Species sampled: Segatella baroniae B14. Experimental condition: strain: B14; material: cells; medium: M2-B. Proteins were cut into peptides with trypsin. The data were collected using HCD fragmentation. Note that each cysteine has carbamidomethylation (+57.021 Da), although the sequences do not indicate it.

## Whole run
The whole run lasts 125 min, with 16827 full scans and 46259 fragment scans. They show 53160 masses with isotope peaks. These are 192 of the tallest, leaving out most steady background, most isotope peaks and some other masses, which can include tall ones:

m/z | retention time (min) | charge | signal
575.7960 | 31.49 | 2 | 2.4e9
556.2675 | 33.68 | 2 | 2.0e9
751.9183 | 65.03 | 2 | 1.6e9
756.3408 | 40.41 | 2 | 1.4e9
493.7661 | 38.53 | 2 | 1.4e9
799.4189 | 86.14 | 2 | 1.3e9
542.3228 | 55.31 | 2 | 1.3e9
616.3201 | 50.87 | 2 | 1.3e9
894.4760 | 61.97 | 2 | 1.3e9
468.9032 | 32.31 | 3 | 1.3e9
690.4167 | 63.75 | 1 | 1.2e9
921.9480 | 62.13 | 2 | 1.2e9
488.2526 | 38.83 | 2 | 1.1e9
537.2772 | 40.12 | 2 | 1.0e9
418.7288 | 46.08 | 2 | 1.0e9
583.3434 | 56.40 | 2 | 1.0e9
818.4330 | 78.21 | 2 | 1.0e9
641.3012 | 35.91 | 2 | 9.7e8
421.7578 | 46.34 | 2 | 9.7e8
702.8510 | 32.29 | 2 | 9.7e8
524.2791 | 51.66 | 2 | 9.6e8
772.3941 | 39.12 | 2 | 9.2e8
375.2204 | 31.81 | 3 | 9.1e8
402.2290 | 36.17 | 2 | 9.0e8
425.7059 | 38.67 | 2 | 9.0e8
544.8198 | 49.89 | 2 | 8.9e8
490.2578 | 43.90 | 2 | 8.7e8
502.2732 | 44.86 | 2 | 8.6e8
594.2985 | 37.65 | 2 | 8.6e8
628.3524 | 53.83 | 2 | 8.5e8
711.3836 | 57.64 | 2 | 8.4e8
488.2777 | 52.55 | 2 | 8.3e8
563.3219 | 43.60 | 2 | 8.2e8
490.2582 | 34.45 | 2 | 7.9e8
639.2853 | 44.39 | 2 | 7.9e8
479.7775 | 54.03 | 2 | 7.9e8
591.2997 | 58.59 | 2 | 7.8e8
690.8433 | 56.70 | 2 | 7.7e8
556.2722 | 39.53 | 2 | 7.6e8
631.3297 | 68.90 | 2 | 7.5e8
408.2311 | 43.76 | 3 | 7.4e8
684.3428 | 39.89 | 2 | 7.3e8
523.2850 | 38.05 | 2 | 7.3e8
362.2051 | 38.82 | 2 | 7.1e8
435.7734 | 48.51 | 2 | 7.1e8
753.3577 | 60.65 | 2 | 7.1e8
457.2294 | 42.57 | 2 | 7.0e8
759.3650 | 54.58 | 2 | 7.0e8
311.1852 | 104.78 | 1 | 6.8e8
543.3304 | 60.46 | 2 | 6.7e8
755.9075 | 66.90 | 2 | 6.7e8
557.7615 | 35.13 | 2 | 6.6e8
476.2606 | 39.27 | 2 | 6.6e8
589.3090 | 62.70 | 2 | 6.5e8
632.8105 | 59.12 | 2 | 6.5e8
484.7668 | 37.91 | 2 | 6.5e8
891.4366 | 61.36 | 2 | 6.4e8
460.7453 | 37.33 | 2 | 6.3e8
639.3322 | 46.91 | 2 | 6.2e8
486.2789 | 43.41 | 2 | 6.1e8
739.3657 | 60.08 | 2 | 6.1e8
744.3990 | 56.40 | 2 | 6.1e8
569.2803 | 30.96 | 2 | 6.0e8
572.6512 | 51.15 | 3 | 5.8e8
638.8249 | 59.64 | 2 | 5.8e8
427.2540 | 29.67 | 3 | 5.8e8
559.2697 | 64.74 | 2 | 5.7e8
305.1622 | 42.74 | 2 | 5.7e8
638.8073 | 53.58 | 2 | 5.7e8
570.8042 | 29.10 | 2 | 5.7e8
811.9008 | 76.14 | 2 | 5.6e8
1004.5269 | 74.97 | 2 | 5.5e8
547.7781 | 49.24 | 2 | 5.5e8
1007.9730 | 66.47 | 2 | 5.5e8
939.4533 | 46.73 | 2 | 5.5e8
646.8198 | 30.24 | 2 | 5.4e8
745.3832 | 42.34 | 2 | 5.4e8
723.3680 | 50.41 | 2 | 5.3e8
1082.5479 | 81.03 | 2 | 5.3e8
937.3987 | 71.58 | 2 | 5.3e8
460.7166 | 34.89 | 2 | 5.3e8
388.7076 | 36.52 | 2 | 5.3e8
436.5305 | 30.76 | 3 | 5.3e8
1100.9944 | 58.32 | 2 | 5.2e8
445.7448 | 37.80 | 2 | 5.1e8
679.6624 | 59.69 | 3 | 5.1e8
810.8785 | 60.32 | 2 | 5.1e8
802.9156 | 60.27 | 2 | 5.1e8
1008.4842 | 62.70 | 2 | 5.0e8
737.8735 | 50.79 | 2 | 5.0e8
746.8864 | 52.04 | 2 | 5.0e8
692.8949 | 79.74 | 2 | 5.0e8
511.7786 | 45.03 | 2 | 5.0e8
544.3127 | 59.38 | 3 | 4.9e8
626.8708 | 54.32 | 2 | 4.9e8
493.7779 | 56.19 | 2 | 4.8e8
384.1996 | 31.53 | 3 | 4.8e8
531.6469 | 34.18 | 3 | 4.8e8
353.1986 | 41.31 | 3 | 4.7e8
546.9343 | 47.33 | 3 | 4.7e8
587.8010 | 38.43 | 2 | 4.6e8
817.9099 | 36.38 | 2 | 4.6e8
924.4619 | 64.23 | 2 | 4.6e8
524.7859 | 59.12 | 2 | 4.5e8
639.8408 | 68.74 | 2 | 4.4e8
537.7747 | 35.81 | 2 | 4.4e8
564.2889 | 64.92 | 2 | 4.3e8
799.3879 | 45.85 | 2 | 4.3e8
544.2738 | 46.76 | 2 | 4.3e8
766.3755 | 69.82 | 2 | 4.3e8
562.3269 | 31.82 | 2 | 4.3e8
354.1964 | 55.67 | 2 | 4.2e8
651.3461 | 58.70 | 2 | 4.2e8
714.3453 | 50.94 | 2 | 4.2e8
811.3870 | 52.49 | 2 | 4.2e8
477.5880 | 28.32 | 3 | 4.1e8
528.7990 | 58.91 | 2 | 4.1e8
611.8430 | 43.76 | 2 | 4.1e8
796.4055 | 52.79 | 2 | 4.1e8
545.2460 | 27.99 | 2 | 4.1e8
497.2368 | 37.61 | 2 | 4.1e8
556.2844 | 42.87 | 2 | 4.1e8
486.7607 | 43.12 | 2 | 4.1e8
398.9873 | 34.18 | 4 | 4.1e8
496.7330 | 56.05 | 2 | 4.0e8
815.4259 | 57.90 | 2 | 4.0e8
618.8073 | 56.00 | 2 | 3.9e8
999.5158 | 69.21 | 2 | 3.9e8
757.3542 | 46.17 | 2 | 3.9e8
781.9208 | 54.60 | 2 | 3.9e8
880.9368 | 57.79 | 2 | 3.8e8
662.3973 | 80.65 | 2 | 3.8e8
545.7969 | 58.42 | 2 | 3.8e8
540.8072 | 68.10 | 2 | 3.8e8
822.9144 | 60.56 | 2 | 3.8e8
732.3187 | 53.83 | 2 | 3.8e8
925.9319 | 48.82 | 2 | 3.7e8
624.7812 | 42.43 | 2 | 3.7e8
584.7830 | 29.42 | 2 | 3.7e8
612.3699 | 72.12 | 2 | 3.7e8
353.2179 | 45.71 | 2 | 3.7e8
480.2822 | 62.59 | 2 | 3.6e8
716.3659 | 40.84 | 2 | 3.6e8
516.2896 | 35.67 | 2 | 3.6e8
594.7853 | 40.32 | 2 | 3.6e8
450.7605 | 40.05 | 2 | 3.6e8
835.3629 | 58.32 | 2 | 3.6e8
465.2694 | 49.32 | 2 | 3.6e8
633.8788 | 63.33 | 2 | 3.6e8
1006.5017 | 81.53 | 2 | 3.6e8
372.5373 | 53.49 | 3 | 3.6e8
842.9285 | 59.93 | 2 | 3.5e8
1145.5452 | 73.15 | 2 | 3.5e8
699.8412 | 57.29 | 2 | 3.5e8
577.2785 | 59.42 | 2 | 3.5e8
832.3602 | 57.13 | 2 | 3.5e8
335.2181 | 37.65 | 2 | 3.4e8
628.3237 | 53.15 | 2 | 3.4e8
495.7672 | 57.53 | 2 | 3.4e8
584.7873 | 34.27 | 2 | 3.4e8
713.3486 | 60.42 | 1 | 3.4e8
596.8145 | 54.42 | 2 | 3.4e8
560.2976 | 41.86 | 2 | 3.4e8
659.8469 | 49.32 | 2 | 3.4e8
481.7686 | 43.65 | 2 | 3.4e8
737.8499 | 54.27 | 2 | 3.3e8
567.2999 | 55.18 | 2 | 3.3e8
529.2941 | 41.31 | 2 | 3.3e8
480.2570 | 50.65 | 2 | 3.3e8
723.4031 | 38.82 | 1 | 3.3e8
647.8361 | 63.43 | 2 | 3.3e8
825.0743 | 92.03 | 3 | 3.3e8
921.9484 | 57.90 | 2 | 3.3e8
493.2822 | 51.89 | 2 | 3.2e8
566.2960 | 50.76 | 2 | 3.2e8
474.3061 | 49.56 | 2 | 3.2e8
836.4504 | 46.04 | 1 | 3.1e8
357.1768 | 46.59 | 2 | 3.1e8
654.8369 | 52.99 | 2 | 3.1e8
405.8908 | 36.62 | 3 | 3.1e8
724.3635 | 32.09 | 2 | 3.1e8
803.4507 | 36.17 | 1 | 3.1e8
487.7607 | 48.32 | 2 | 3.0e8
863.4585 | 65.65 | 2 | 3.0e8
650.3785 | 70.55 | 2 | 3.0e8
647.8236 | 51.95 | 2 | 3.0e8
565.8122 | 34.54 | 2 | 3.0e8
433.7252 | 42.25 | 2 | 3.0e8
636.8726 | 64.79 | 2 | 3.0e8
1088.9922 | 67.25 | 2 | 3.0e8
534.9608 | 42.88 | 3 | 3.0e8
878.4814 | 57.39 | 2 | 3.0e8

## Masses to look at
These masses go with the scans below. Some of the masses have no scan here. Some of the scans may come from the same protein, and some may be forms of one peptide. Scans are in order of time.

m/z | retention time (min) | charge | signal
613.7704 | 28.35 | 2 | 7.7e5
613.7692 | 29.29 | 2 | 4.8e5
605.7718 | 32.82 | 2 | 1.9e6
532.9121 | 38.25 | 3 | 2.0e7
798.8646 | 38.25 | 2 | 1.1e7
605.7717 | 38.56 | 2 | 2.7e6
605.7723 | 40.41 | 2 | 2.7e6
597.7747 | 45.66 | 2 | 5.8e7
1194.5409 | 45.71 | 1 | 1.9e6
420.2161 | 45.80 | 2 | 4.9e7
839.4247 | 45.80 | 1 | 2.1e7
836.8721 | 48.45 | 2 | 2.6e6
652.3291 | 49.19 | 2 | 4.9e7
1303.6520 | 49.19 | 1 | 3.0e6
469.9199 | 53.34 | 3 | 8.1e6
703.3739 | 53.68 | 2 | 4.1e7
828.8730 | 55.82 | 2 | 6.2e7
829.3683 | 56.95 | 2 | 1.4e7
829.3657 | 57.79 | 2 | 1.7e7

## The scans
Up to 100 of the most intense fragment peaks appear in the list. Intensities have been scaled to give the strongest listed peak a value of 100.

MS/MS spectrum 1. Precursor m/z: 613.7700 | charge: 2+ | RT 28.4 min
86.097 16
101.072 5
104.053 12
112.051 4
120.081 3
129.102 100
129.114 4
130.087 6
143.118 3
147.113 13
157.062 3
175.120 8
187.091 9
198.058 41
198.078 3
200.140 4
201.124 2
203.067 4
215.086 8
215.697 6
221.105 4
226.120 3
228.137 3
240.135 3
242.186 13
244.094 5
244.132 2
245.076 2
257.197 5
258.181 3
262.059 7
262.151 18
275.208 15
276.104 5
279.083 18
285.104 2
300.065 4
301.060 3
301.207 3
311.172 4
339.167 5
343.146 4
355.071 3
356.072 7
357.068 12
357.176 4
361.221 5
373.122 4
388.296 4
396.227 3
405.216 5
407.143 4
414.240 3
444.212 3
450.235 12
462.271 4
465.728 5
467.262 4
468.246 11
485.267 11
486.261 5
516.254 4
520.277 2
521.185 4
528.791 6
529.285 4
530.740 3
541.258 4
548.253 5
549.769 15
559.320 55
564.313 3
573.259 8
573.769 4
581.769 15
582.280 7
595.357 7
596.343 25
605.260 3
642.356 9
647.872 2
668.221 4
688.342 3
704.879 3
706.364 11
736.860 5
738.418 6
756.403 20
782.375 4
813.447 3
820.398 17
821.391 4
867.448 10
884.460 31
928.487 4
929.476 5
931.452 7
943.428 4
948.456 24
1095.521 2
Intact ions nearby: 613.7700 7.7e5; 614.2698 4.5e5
Peak labels:
175.12 y(1)
262.15 y(2)
361.22 y(3)
462.27 y(4)
559.32 y(5)
706.36 y(6)
820.40 y(7)
948.46 y(8)
548.25 y(9)^2+
279.08 b(2)
407.14 b(3)
521.19 b(4)
668.22 b(5)
642.36 y(6)-64
688.34 y(6)-18
756.40 y(7)-64
884.46 y(8)-64
465.73 y(8)-18^2+
516.25 y(9)-64^2+
215.09 b(2)-64
343.15 b(3)-64
581.77 precursor-64^2+
605.26 precursor-17^2+
101.07 imm(Q)
104.05 imm(M)
129.11 imm(R)
Candidate: MM[Oxidation]QNM[Oxidation]PTVSR
Probability: 80%
Could also be: M[Oxidation]MQNM[Oxidation]PTVSR, probability 15%

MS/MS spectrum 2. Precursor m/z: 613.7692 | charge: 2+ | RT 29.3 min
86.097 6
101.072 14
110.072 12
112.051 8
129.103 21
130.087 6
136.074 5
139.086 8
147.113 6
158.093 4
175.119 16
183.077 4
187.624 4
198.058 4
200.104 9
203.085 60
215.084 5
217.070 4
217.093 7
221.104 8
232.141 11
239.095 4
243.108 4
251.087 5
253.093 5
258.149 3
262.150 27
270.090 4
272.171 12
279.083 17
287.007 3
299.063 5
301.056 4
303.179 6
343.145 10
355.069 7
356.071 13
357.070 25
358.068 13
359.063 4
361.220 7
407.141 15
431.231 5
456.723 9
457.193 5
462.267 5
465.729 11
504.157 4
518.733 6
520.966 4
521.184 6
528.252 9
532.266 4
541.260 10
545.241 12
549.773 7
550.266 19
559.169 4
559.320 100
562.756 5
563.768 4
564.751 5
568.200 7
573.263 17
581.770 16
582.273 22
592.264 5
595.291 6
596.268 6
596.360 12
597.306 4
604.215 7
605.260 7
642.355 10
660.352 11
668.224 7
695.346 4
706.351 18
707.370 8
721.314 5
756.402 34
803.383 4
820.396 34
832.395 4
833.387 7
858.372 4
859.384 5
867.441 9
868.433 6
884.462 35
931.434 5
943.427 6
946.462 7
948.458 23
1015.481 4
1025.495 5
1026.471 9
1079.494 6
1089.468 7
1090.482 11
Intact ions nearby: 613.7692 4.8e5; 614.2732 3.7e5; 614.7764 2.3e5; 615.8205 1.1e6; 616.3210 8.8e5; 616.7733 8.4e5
Peak labels:
175.12 y(1)
262.15 y(2)
361.22 y(3)
462.27 y(4)
559.32 y(5)
706.35 y(6)
820.40 y(7)
948.46 y(8)
1079.49 y(9)
279.08 b(2)
407.14 b(3)
521.18 b(4)
668.22 b(5)
158.09 y(1)-17
642.36 y(6)-64
756.40 y(7)-64
884.46 y(8)-64
931.43 y(8)-17
465.73 y(8)-18^2+
215.08 b(2)-64
343.15 b(3)-64
504.16 b(4)-17
251.09 a(2)
581.77 precursor-64^2+
605.26 precursor-17^2+
101.07 imm(Q)
582.27 precursor-64^2+ iso1
Candidate: M[Oxidation]MQNM[Oxidation]PTVSR
Probability: 90%
Could also be: MM[Oxidation]QNM[Oxidation]PTVSR, probability 5%

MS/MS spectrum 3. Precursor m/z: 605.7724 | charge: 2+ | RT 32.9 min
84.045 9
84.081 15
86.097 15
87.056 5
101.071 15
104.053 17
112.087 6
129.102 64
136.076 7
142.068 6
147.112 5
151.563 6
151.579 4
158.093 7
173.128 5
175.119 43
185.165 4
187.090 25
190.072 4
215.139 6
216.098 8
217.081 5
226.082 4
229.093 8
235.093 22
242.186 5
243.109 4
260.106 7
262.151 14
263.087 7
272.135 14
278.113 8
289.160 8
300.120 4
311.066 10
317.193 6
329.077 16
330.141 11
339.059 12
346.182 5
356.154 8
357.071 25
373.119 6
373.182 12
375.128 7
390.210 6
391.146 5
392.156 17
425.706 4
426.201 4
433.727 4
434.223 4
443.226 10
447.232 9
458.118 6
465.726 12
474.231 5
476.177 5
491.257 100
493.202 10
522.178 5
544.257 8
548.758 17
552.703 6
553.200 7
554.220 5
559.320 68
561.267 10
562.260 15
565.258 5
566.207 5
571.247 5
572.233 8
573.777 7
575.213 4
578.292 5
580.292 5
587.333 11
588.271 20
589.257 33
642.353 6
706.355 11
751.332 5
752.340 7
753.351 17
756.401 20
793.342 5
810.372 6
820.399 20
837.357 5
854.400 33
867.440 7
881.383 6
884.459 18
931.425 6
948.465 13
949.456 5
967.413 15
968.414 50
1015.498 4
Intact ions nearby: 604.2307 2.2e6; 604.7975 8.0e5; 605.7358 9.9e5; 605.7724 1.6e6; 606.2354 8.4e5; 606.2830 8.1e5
Against scan 2, this peptide measures about 15.99 Da lighter. Shared peaks include that scan's y(1), y(2), y(5), y(6), y(7) and y(8). Shifted by that mass: scan 2's b(2) to 263.09, b(3) to 391.15.
Peak labels:
175.12 y(1)
262.15 y(2)
559.32 y(5)
706.36 y(6)
820.40 y(7)
948.47 y(8)
263.09 b(2)
391.15 b(3)
158.09 y(1)-17
642.35 y(6)-64
756.40 y(7)-64
884.46 y(8)-64
931.43 y(8)-17
465.73 y(8)-18^2+
1015.50 y(9)-64
235.09 a(2)
573.78 precursor-64^2+
84.05 imm(Q-17)
87.06 imm(N)
101.07 imm(Q)
104.05 imm(M)
112.09 imm(R-17)
Candidate: MMQNM[Oxidation]PTVSR
Probability: 99%

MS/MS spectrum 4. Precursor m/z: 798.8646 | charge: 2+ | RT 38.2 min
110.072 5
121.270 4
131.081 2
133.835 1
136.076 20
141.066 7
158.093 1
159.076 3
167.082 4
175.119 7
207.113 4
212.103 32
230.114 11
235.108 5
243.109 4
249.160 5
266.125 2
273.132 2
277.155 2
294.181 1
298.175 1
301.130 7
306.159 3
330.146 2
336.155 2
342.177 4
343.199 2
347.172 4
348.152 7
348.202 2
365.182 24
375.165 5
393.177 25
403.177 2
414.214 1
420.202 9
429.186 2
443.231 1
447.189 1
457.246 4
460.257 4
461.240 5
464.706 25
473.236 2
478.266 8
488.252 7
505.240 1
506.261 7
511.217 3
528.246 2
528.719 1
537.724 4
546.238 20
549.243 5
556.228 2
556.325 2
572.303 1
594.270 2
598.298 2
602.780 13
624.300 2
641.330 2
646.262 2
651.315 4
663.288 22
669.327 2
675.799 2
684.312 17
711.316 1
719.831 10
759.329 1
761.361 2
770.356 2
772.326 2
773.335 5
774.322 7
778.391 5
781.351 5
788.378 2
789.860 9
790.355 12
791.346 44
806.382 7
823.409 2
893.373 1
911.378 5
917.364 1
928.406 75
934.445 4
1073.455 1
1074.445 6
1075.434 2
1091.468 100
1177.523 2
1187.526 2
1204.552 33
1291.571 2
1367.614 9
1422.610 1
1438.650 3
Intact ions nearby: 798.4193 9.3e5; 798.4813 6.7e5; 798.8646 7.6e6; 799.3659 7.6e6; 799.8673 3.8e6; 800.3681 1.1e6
Peak labels:
175.12 y(1)
306.16 y(2)
420.20 y(3)
549.24 y(4)
663.29 y(5)
791.35 y(6)
928.41 y(7)
464.71 y(7)^2+
1091.47 y(8)
546.24 y(8)^2+
1204.55 y(9)
602.78 y(9)^2+
1367.61 y(10)
684.31 y(10)^2+
1438.65 y(11)
719.83 y(11)^2+
770.36 y(12)^2+
159.08 b(2)
230.11 b(3)
393.18 b(4)
506.26 b(5)
669.33 b(6)
806.38 b(7)
934.45 b(8)
1177.52 b(10)
1291.57 b(11)
1422.61 b(12)
158.09 y(1)-17
403.18 y(3)-17
646.26 y(5)-17
773.34 y(6)-18
774.32 y(6)-17
911.38 y(7)-17
1073.46 y(8)-18
1074.45 y(8)-17
537.72 y(8)-17^2+
1187.53 y(9)-17
594.27 y(9)-17^2+
675.80 y(10)-17^2+
711.32 y(11)-17^2+
141.07 b(2)-18
212.10 b(3)-18
375.17 b(4)-18
488.25 b(5)-18
651.32 b(6)-18
788.38 b(7)-18
131.08 a(2)
365.18 a(4)
478.27 a(5)
641.33 a(6)
778.39 a(7)
789.86 precursor-18^2+
790.36 precursor-17^2+
207.11 int. AY-28
235.11 int. AY
243.11 int. QN
249.16 int. YI-28
266.13 int. HQ
273.13 int. YH-28
277.16 int. YI
301.13 int. YH
336.16 int. TAY
414.21 int. IYH
429.19 int. YHQ
110.07 imm(H)
136.08 imm(Y)
Candidate: GTAYIYHQNENMR
Probability: 99%

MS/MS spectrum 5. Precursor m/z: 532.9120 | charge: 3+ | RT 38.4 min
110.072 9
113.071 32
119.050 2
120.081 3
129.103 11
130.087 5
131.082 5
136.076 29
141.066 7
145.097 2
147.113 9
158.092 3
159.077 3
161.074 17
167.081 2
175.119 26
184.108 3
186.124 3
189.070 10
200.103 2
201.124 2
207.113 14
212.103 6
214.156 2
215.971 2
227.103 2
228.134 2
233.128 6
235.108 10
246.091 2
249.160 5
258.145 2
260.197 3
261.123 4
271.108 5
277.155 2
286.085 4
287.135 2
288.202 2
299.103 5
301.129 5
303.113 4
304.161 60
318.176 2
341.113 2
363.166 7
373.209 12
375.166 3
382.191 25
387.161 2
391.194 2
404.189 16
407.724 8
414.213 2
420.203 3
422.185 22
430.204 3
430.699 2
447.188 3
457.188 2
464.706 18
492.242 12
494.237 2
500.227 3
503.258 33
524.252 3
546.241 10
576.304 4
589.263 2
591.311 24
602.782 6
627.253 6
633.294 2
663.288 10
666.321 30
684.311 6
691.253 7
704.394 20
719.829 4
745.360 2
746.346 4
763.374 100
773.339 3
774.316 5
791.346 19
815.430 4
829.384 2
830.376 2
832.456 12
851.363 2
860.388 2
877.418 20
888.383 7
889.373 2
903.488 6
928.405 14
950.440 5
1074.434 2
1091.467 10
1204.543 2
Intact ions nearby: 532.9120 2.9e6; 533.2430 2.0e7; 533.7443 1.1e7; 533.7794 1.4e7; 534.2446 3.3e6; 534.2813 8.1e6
The same neutral mass as scan 4, in a different charge state and at about the same time. The peaks in common include that scan's y(7), y(7)^2+, y(8), y(8)^2+, y(9), y(9)^2+, y(10)^2+ and y(11)^2+.
Peak labels:
175.12 y(1)
420.20 y(3)
663.29 y(5)
791.35 y(6)
928.41 y(7)
464.71 y(7)^2+
1091.47 y(8)
546.24 y(8)^2+
1204.54 y(9)
602.78 y(9)^2+
684.31 y(10)^2+
719.83 y(11)^2+
159.08 b(2)
589.26 b(10)^2+
158.09 y(1)-17
773.34 y(6)-18
774.32 y(6)-17
1074.43 y(8)-17
141.07 b(2)-18
212.10 b(3)-18
375.17 b(4)-18
131.08 a(2)
414.21 int. IYH
110.07 imm(H)
136.08 imm(Y)
Candidate: GTAYIYHQNENMR
Probability: 99%
Likely co-fragmented peptide: GMNPYVNDR (2+), giving b(2) 189.07, b(3) 303.11, y(3) 404.19, y(4) 503.26, y(5) 666.32, y(6) 763.37, y(7) 877.42

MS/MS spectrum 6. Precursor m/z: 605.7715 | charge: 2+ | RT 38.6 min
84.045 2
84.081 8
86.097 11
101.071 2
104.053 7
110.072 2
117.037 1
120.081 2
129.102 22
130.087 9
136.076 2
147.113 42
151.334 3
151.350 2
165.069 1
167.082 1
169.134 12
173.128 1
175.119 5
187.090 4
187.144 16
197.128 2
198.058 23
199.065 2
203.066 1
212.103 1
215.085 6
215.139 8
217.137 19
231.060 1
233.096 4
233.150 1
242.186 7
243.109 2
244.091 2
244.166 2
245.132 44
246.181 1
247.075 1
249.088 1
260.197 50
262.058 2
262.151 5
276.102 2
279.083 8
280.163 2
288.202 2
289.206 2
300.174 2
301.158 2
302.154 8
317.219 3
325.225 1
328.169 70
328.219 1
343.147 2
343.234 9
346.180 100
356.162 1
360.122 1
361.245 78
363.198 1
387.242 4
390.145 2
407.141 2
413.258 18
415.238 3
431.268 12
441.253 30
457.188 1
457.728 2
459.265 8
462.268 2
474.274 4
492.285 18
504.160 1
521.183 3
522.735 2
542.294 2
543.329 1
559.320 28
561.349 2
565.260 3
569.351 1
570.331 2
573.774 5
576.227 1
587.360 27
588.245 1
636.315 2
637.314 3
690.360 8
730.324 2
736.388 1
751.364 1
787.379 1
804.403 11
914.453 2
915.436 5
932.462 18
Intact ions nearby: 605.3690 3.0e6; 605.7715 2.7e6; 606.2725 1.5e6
Same precursor as scan 3, but 6 min later. A modification may sit on another residue here, which would move the fragments between the two sites. The peaks in common include scan 3's y(1), y(2) and y(5).
Peak labels:
175.12 y(1)
262.15 y(2)
462.27 y(4)
559.32 y(5)
280.16 y(5)^2+
690.36 y(6)
804.40 y(7)
932.46 y(8)
279.08 b(2)
407.14 b(3)
521.18 b(4)
542.29 y(5)-17
787.38 y(7)-17
914.45 y(8)-18
915.44 y(8)-17
457.73 y(8)-18^2+
215.09 b(2)-64
457.19 b(4)-64
504.16 b(4)-17
573.77 precursor-64^2+
84.05 imm(Q-17)
101.07 imm(Q)
104.05 imm(M)
Candidate: MM[Oxidation]QNMPTVSR
Probability: 50%
Could also be: M[Oxidation]MQNMPTVSR, probability 35%

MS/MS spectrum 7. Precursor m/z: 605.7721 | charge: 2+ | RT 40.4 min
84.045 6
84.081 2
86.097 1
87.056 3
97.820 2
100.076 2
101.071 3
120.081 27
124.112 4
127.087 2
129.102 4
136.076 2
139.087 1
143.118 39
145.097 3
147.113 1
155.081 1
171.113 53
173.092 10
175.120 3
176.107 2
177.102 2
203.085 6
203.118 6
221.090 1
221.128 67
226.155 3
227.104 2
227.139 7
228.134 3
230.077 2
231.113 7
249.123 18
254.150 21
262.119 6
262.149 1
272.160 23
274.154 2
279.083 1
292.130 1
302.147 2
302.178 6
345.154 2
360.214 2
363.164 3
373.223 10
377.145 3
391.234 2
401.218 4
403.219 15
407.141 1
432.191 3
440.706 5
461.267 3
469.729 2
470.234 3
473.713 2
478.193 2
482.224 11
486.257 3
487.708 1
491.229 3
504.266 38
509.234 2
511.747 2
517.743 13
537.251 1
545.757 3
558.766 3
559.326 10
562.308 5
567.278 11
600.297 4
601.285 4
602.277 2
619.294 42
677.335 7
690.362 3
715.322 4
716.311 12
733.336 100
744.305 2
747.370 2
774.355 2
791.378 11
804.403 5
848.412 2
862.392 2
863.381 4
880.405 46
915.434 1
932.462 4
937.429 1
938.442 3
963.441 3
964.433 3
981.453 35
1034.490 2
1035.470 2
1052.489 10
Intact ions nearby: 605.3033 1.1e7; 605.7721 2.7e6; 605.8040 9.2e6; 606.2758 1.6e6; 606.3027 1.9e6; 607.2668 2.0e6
Same precursor as scan 3, but 8 min later. A modification may sit on another residue here, which would move the fragments between the two sites. Recurring here: scan 3's y(1), y(2) and y(5).
Peak labels:
175.12 y(1)
262.15 y(2)
559.33 y(5)
690.36 y(6)
804.40 y(7)
932.46 y(8)
279.08 b(2)
407.14 b(3)
915.43 y(8)-17
84.05 imm(Q-17)
87.06 imm(N)
101.07 imm(Q)
Candidate: M[Oxidation]MQNMPTVSR
Probability: 75%
Could also be: MM[Oxidation]QNMPTVSR, probability 10%

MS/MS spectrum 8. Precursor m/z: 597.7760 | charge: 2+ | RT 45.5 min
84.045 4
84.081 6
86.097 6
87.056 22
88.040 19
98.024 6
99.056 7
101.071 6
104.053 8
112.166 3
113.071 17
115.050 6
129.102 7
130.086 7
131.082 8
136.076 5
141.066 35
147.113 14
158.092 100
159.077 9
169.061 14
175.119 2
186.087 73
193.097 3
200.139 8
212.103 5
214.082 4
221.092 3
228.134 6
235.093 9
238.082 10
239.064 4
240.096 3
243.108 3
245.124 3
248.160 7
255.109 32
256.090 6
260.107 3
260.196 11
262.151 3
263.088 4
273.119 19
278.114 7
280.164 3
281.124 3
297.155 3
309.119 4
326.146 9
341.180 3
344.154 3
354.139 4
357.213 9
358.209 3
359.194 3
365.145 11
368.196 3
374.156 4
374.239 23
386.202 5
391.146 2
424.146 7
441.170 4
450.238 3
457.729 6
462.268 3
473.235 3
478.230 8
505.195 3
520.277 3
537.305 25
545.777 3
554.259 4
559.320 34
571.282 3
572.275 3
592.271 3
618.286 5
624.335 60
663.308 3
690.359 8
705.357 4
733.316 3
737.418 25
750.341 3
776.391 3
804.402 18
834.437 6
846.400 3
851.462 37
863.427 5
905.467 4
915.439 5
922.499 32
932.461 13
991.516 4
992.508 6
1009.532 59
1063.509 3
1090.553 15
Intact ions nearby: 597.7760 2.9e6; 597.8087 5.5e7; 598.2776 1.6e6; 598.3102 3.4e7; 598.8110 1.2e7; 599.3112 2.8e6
Compared with scan 3, the neutral mass is about 15.99 Da lighter. Recurring here: scan 3's b(2), b(3), y(1), y(2) and y(5). Moved by the same mass: that scan's y(6) to 690.36, y(7) to 804.40, y(8) to 932.46.
Peak labels:
175.12 y(1)
262.15 y(2)
462.27 y(4)
559.32 y(5)
280.16 y(5)^2+
690.36 y(6)
804.40 y(7)
932.46 y(8)
1063.51 y(9)
263.09 b(2)
391.15 b(3)
158.09 y(1)-17
245.12 y(2)-17
915.44 y(8)-17
457.73 y(8)-18^2+
235.09 a(2)
84.05 imm(Q-17)
87.06 imm(N)
101.07 imm(Q)
104.05 imm(M)
Candidate: MMQNMPTVSR
Probability: 99%
Likely co-fragmented peptide: NASANLSYNIK (2+), giving y(1) 147.11, b(2) 186.09, y(2) 260.20, b(3) 273.12, b(4) 344.15, y(3) 374.24, y(4) 537.31, b(6) 571.28, y(5) 624.34, y(6) 737.42, y(7) 851.46, y(8) 922.50, y(9) 1009.53

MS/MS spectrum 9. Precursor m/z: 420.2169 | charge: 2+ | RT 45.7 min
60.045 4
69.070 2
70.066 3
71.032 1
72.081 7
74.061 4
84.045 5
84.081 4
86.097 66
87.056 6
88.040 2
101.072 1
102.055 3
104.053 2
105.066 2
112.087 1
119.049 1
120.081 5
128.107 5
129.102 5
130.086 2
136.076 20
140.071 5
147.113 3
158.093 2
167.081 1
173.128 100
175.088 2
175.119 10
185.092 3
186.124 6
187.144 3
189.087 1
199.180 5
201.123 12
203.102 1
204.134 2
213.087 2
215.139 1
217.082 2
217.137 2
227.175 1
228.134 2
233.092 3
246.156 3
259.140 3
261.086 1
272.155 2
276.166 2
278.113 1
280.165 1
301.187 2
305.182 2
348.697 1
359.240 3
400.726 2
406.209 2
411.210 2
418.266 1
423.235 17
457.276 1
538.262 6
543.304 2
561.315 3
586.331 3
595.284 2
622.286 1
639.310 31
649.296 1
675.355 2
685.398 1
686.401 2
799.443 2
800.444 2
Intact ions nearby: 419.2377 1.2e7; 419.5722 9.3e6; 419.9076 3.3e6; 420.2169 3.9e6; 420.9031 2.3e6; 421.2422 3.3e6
Peak labels:
175.12 y(1)
276.17 y(2)
423.24 y(3)
538.26 y(4)
639.31 y(5)
201.12 b(2)
158.09 y(1)-17
259.14 y(2)-17
406.21 y(3)-17
622.29 y(5)-17
60.05 a(1)
173.13 a(2)
411.21 precursor-18^2+
187.14 int. IT-28
189.09 int. TD-28
215.14 int. IT
217.08 int. TD
74.06 imm(T)
86.10 imm(L/I)
88.04 imm(D)
112.09 imm(R-17)
120.08 imm(F)
Candidate: SITDFTR
Probability: 99%

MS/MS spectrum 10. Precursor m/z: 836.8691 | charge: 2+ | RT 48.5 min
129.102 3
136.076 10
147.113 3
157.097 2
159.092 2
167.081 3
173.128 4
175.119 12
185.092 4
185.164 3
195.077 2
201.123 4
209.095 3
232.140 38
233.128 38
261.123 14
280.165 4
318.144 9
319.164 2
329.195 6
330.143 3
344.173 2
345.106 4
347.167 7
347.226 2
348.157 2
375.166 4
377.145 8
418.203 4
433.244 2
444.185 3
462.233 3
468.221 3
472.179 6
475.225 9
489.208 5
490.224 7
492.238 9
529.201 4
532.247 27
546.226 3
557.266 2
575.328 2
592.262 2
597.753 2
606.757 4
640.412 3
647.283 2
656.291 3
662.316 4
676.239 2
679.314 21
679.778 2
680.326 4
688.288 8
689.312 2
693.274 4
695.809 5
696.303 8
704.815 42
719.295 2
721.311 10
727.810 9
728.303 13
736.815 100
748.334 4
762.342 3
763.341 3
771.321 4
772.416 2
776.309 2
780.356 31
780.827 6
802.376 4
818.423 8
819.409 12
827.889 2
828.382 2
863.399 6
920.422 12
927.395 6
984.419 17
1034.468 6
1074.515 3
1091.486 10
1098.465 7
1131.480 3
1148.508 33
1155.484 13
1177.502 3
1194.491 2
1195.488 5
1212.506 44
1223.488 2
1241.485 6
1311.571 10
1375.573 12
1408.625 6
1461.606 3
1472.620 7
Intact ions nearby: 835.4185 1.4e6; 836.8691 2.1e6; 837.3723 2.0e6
Peak labels:
175.12 y(1)
232.14 y(2)
347.17 y(3)
418.20 y(4)
475.23 y(5)
532.25 y(6)
679.31 y(7)
780.36 y(8)
927.40 y(9)
984.42 y(10)
1098.47 y(11)
1155.48 y(12)
1212.51 y(13)
606.76 y(13)^2+
1375.57 y(14)
688.29 y(14)^2+
1472.62 y(15)
736.82 y(15)^2+
201.12 b(2)
330.14 y(3)-17
763.34 y(8)-17
863.40 y(9)-64
920.42 y(10)-64
1034.47 y(11)-64
1091.49 y(12)-64
1148.51 y(13)-64
1194.49 y(13)-18
1195.49 y(13)-17
597.75 y(13)-18^2+
1311.57 y(14)-64
656.29 y(14)-64^2+
679.78 y(14)-17^2+
1408.63 y(15)-64
704.82 y(15)-64^2+
727.81 y(15)-18^2+
728.30 y(15)-17^2+
771.32 y(16)-18^2+
280.17 b(3)-18
557.27 b(6)-18
173.13 a(2)
157.10 int. SP-28
167.08 int. SP-18
185.09 int. SP
233.13 int. PY-28
261.12 int. PY
318.14 int. PYG
348.16 int. SPY
375.17 int. PYGG
489.21 int. PYGGN
546.23 int. PYGGNG
136.08 imm(Y)
Candidate: LSPYGGNGM[Oxidation]TFGGADGR
Probability: 99%

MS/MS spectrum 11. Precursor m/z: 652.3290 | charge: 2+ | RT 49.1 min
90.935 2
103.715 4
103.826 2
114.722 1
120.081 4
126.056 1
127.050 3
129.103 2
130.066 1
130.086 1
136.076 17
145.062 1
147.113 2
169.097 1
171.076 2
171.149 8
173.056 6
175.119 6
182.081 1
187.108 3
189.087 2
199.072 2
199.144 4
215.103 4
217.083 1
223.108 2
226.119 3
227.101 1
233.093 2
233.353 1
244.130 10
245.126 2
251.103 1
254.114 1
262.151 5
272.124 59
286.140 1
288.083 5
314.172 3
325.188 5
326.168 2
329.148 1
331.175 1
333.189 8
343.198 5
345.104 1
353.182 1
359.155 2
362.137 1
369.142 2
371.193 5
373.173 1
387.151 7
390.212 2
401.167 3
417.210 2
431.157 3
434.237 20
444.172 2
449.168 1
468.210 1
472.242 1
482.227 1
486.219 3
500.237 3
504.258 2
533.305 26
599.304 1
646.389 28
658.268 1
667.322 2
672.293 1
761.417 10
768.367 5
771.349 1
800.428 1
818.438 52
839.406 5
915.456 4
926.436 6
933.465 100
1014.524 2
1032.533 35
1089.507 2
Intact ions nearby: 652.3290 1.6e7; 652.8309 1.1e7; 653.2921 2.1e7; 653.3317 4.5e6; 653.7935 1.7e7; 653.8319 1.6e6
Peak labels:
175.12 y(1)
262.15 y(2)
333.19 y(3)
434.24 y(4)
533.31 y(5)
646.39 y(6)
761.42 y(7)
818.44 y(8)
933.47 y(9)
1032.53 y(10)
173.06 b(2)
272.12 b(3)
371.19 b(4)
486.22 b(5)
658.27 b(7)
771.35 b(8)
245.13 y(2)-17
417.21 y(4)-17
800.43 y(8)-18
915.46 y(9)-18
1014.52 y(10)-18
254.11 b(3)-18
353.18 b(4)-18
468.21 b(5)-18
145.06 a(2)
244.13 a(3)
343.20 a(4)
171.15 int. VV-28
187.11 int. DV-28
199.14 int. VV
215.10 int. DV
286.14 int. GDI
288.08 int. DGD
314.17 int. DVV
387.15 int. VDGD
401.17 int. DGDI
Candidate: GDVVDGDIVTASR
Probability: 99%
Likely co-fragmented peptide: ESYSATYNGWK (2+), giving y(1) 147.11, b(2) 217.08, y(3) 390.21, y(4) 504.26, y(5) 667.32, y(6) 768.37, y(7) 839.41, y(8) 926.44, y(9) 1089.51

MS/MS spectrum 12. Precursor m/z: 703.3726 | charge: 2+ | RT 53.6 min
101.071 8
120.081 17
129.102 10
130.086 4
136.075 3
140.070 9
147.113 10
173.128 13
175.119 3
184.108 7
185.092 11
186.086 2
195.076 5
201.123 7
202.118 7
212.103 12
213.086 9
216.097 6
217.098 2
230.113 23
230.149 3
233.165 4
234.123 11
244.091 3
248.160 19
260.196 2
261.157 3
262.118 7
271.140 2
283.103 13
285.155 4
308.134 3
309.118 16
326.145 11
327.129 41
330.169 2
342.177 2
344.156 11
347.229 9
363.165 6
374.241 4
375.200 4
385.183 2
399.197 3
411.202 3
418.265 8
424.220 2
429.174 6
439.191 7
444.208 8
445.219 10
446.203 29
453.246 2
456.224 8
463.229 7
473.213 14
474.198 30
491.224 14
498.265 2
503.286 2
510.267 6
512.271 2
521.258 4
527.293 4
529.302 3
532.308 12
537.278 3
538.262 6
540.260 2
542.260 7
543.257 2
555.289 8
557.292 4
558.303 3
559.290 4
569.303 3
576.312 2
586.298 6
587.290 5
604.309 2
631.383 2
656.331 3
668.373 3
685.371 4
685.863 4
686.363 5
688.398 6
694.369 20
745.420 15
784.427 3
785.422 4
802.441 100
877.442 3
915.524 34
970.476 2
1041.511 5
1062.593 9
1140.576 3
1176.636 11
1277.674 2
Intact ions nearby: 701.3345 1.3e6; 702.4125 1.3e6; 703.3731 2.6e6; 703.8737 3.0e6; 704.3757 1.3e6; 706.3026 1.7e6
Peak labels:
147.11 y(1)
248.16 y(2)
347.23 y(3)
418.27 y(4)
532.31 y(5)
631.38 y(6)
688.40 y(7)
745.42 y(8)
802.44 y(9)
915.52 y(10)
1062.59 y(11)
1176.64 y(12)
1277.67 y(13)
230.11 b(2)
344.16 b(3)
491.22 b(4)
604.31 b(5)
129.10 y(1)-18
130.09 y(1)-17
230.15 y(2)-18
784.43 y(9)-18
785.42 y(9)-17
212.10 b(2)-18
213.09 b(2)-17
326.15 b(3)-18
327.13 b(3)-17
473.21 b(4)-18
474.20 b(4)-17
586.30 b(5)-18
970.48 b(10)-18
1041.51 b(11)-18
1140.58 b(12)-18
101.07 a(1)
202.12 a(2)
463.23 a(4)
576.31 a(5)
694.37 precursor-18^2+
173.13 int. VT-28
186.09 int. NA
201.12 int. VT
216.10 int. TN
234.12 int. NF-28
262.12 int. NF
271.14 int. GVN
285.16 int. VNA
342.18 int. GVNA
363.17 int. TNF
375.20 int. NFI
120.08 imm(F)
217.10 int. TN iso1
Candidate: QTNFIGGGVNAVTK
Probability: 99%

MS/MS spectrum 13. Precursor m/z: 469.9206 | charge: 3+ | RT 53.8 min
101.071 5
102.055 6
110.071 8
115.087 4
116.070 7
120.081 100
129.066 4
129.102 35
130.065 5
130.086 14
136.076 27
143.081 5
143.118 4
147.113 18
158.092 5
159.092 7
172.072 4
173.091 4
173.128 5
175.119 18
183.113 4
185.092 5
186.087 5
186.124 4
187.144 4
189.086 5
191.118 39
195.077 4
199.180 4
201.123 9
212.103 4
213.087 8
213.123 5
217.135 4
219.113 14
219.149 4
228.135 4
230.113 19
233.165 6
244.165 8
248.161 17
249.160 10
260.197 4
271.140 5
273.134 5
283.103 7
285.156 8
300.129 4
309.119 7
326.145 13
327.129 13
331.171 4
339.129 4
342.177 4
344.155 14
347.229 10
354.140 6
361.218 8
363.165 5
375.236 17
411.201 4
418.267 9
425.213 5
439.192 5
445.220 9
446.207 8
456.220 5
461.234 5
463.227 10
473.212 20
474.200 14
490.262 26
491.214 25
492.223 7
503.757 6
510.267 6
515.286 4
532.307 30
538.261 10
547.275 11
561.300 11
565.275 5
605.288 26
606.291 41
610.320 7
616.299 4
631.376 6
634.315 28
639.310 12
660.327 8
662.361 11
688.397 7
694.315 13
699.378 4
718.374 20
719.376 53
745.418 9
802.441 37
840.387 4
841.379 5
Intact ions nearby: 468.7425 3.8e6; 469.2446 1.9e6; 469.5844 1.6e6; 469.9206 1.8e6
Peak labels:
147.11 y(1)
248.16 y(2)
347.23 y(3)
418.27 y(4)
532.31 y(5)
631.38 y(6)
688.40 y(7)
745.42 y(8)
802.44 y(9)
230.11 b(2)
344.16 b(3)
129.10 y(1)-18
130.09 y(1)-17
116.07 y(2)-17^2+
201.12 y(4)-17^2+
515.29 y(5)-17
212.10 b(2)-18
213.09 b(2)-17
326.15 b(3)-18
327.13 b(3)-17
473.21 b(4)-18
474.20 b(4)-17
101.07 a(1)
172.07 int. GGG
228.14 int. IGG
271.14 int. GVN
285.16 int. VNA
342.18 int. GVNA
363.17 int. TNF
120.08 imm(F)
Candidate: QTNFIGGGVNAVTK isolated at M+2
Probability: 99%

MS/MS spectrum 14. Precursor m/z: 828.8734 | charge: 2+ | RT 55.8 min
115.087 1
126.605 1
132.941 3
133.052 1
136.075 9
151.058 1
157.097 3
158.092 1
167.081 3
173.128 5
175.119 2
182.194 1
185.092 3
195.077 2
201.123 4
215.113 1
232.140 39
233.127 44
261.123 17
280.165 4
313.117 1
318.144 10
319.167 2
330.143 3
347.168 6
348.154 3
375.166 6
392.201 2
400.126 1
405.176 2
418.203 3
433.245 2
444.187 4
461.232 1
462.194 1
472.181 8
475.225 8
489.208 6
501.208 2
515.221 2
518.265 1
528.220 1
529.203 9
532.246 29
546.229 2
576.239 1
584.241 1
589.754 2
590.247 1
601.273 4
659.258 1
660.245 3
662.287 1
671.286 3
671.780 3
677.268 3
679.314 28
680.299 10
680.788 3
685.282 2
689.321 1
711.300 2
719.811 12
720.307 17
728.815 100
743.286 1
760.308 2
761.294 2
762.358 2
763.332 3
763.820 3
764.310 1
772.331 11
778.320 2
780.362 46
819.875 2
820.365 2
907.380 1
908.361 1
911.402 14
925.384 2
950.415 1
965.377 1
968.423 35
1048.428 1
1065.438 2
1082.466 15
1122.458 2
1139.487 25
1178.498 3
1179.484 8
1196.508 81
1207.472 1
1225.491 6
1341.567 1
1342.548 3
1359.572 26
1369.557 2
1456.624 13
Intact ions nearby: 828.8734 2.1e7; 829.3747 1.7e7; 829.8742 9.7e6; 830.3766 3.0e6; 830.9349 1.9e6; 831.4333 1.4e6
Compared with scan 10, this peptide measures about 15.99 Da lighter. Shared peaks include that scan's y(1), y(2), y(3), y(4), y(5), y(6), y(7) and y(8). Moved by the same mass: that scan's y(9) to 911.40, y(10) to 968.42, y(11) to 1082.47, y(12) to 1139.49, y(13) to 1196.51.
Peak labels:
175.12 y(1)
232.14 y(2)
347.17 y(3)
418.20 y(4)
475.23 y(5)
532.25 y(6)
679.31 y(7)
780.36 y(8)
911.40 y(9)
968.42 y(10)
1082.47 y(11)
1139.49 y(12)
1196.51 y(13)
1359.57 y(14)
1456.62 y(15)
728.82 y(15)^2+
772.33 y(16)^2+
201.12 b(2)
518.27 b(5)
689.32 b(7)
158.09 y(1)-17
215.11 y(2)-17
330.14 y(3)-17
515.22 y(6)-17
662.29 y(7)-17
762.36 y(8)-18
763.33 y(8)-17
950.42 y(10)-18
1065.44 y(11)-17
1122.46 y(12)-17
1178.50 y(13)-18
1179.48 y(13)-17
589.75 y(13)-18^2+
590.25 y(13)-17^2+
1341.57 y(14)-18
1342.55 y(14)-17
671.29 y(14)-18^2+
671.78 y(14)-17^2+
719.81 y(15)-18^2+
720.31 y(15)-17^2+
763.82 y(16)-17^2+
280.17 b(3)-18
173.13 a(2)
819.88 precursor-18^2+
820.37 precursor-17^2+
157.10 int. SP-28
167.08 int. SP-18
185.09 int. SP
233.13 int. PY-28
261.12 int. PY
318.14 int. PYG
348.15 int. SPY
375.17 int. PYGG
405.18 int. SPYG
489.21 int. PYGGN
546.23 int. PYGGNG
136.08 imm(Y)
Candidate: LSPYGGNGMTFGGADGR
Probability: 99%

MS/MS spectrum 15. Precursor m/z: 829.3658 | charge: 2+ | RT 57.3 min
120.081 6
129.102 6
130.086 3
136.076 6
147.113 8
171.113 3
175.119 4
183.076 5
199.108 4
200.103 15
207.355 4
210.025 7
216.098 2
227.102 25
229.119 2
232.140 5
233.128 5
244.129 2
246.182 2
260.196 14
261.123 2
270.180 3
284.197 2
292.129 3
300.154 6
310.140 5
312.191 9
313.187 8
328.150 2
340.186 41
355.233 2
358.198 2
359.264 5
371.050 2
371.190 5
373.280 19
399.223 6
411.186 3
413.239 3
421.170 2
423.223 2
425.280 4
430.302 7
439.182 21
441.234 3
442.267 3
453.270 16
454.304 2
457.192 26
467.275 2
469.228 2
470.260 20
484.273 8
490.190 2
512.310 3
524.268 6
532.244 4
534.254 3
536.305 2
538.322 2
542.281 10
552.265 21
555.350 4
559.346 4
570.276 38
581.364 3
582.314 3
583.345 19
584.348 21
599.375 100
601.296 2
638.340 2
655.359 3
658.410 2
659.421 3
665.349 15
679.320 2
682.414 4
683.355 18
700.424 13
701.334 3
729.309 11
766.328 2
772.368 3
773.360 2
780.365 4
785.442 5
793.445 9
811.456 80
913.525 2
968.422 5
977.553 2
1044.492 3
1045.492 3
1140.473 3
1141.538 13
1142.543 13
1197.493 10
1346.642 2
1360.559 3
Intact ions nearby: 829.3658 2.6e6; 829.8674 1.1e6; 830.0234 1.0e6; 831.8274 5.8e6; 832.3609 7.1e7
Against scan 14, the neutral mass is about 0.98 Da heavier. The peaks in common include that scan's y(1), y(2), y(6), y(7), y(8) and y(10). Moved by the same mass, divided by the ion's charge: that scan's y(12) to 1140.47, y(13) to 1197.49, y(14) to 1360.56, y(15)^2+ to 729.31.
Peak labels:
175.12 y(1)
232.14 y(2)
532.24 y(6)
679.32 y(7)
780.37 y(8)
968.42 y(10)
1140.47 y(12)
1197.49 y(13)
1360.56 y(14)
729.31 y(15)^2+
270.18 a(3)
120.08 imm(F)
136.08 imm(Y)
Candidate: LSPYGGN[Deamidated]GMTFGGADGR
Probability: 90%

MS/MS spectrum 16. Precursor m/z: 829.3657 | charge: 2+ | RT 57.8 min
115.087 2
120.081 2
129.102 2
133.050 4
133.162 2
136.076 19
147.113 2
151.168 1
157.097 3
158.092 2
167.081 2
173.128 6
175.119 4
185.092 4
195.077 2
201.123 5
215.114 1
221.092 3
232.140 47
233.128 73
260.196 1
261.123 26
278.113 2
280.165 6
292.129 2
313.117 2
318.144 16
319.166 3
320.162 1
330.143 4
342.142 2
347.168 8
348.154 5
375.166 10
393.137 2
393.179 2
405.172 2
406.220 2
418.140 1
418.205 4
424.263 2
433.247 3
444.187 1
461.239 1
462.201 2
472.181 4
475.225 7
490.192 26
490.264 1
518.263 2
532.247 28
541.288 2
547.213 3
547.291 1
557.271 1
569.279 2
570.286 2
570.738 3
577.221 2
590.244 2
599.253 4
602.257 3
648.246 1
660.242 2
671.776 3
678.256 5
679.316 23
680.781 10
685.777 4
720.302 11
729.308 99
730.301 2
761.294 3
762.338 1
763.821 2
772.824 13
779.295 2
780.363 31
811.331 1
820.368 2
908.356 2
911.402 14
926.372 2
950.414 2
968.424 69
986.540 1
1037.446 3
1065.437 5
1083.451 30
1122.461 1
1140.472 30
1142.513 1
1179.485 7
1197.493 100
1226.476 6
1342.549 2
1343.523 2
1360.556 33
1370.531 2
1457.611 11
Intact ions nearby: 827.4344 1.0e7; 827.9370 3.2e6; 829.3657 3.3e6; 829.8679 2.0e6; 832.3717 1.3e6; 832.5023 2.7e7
Same precursor as scan 15 and at about the same time. Recurring here: that scan's y(6), y(7), y(8), y(10), y(12), y(13), y(14) and y(15)^2+.
Peak labels:
175.12 y(1)
232.14 y(2)
347.17 y(3)
418.21 y(4)
475.23 y(5)
532.25 y(6)
679.32 y(7)
780.36 y(8)
911.40 y(9)
968.42 y(10)
1083.45 y(11)
1140.47 y(12)
570.74 y(12)^2+
1197.49 y(13)
599.25 y(13)^2+
1360.56 y(14)
680.78 y(14)^2+
1457.61 y(15)
729.31 y(15)^2+
772.82 y(16)^2+
201.12 b(2)
461.24 b(4)
518.26 b(5)
158.09 y(1)-17
215.11 y(2)-17
330.14 y(3)-17
950.41 y(10)-18
1065.44 y(11)-18
1122.46 y(12)-18
1179.49 y(13)-18
590.24 y(13)-18^2+
1342.55 y(14)-18
1343.52 y(14)-17
671.78 y(14)-18^2+
720.30 y(15)-18^2+
763.82 y(16)-18^2+
280.17 b(3)-18
557.27 b(6)-18
730.30 b(8)-17
173.13 a(2)
433.25 a(4)
490.26 a(5)
820.37 precursor-18^2+
157.10 int. SP-28
167.08 int. SP-18
185.09 int. SP
221.09 int. YG
233.13 int. PY-28
261.12 int. PY
278.11 int. YGG
318.14 int. PYG
348.15 int. SPY
375.17 int. PYGG
393.14 int. YGGN[Deamidated]
490.19 int. PYGGN[Deamidated]
547.21 int. PYGGN[Deamidated]G
120.08 imm(F)
136.08 imm(Y)
Candidate: LSPYGGN[Deamidated]GMTFGGADGR
Probability: 99%

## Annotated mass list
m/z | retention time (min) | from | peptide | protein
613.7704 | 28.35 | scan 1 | MM[Oxidation]QNM[Oxidation]PTVSR (site uncertain) | OmpA-related protein (D8DWT8)
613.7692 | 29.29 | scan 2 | M[Oxidation]MQNM[Oxidation]PTVSR (site uncertain) | OmpA-related protein (D8DWT8)
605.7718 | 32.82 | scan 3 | MMQNM[Oxidation]PTVSR | OmpA-related protein (D8DWT8)
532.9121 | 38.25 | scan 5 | GTAYIYHQNENMR | OmpA-related protein (D8DWT8)
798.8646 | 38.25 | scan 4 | GTAYIYHQNENMR | OmpA-related protein (D8DWT8)
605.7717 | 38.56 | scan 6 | MM[Oxidation]QNMPTVSR (site uncertain) | OmpA-related protein (D8DWT8)
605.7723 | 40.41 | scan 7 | M[Oxidation]MQNMPTVSR (site uncertain) | OmpA-related protein (D8DWT8)
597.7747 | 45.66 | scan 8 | MMQNMPTVSR | OmpA-related protein (D8DWT8)
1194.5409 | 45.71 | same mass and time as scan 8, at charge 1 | MMQNMPTVSR | OmpA-related protein (D8DWT8)
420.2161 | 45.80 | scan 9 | SITDFTR | OmpA-related protein (D8DWT8)
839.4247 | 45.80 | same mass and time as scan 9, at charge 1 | SITDFTR | OmpA-related protein (D8DWT8)
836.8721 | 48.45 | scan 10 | LSPYGGNGM[Oxidation]TFGGADGR | OmpA-related protein (D8DWT8)
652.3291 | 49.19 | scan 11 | GDVVDGDIVTASR | OmpA-related protein (D8DWT8)
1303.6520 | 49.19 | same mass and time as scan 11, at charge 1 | GDVVDGDIVTASR | OmpA-related protein (D8DWT8)
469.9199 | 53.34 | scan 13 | QTNFIGGGVNAVTK isolated at M+2 | OmpA-related protein (D8DWT8)
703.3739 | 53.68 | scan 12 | QTNFIGGGVNAVTK | OmpA-related protein (D8DWT8)
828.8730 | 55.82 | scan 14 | LSPYGGNGMTFGGADGR | OmpA-related protein (D8DWT8)
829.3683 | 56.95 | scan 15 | LSPYGGN[Deamidated]GMTFGGADGR | OmpA-related protein (D8DWT8)
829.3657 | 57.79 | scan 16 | LSPYGGN[Deamidated]GMTFGGADGR | OmpA-related protein (D8DWT8)

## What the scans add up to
- Scans 1, 2, 3, 4, 5, 6, 7, 8, 9, 10, 11, 12, 13, 14, 15 and 16: 6 peptides of OmpA-related protein (PBR_2166, D8DWT8, Segatella baroniae). These scans cover residues 141-174, 221-234 and 242-267 of its 1089 residues.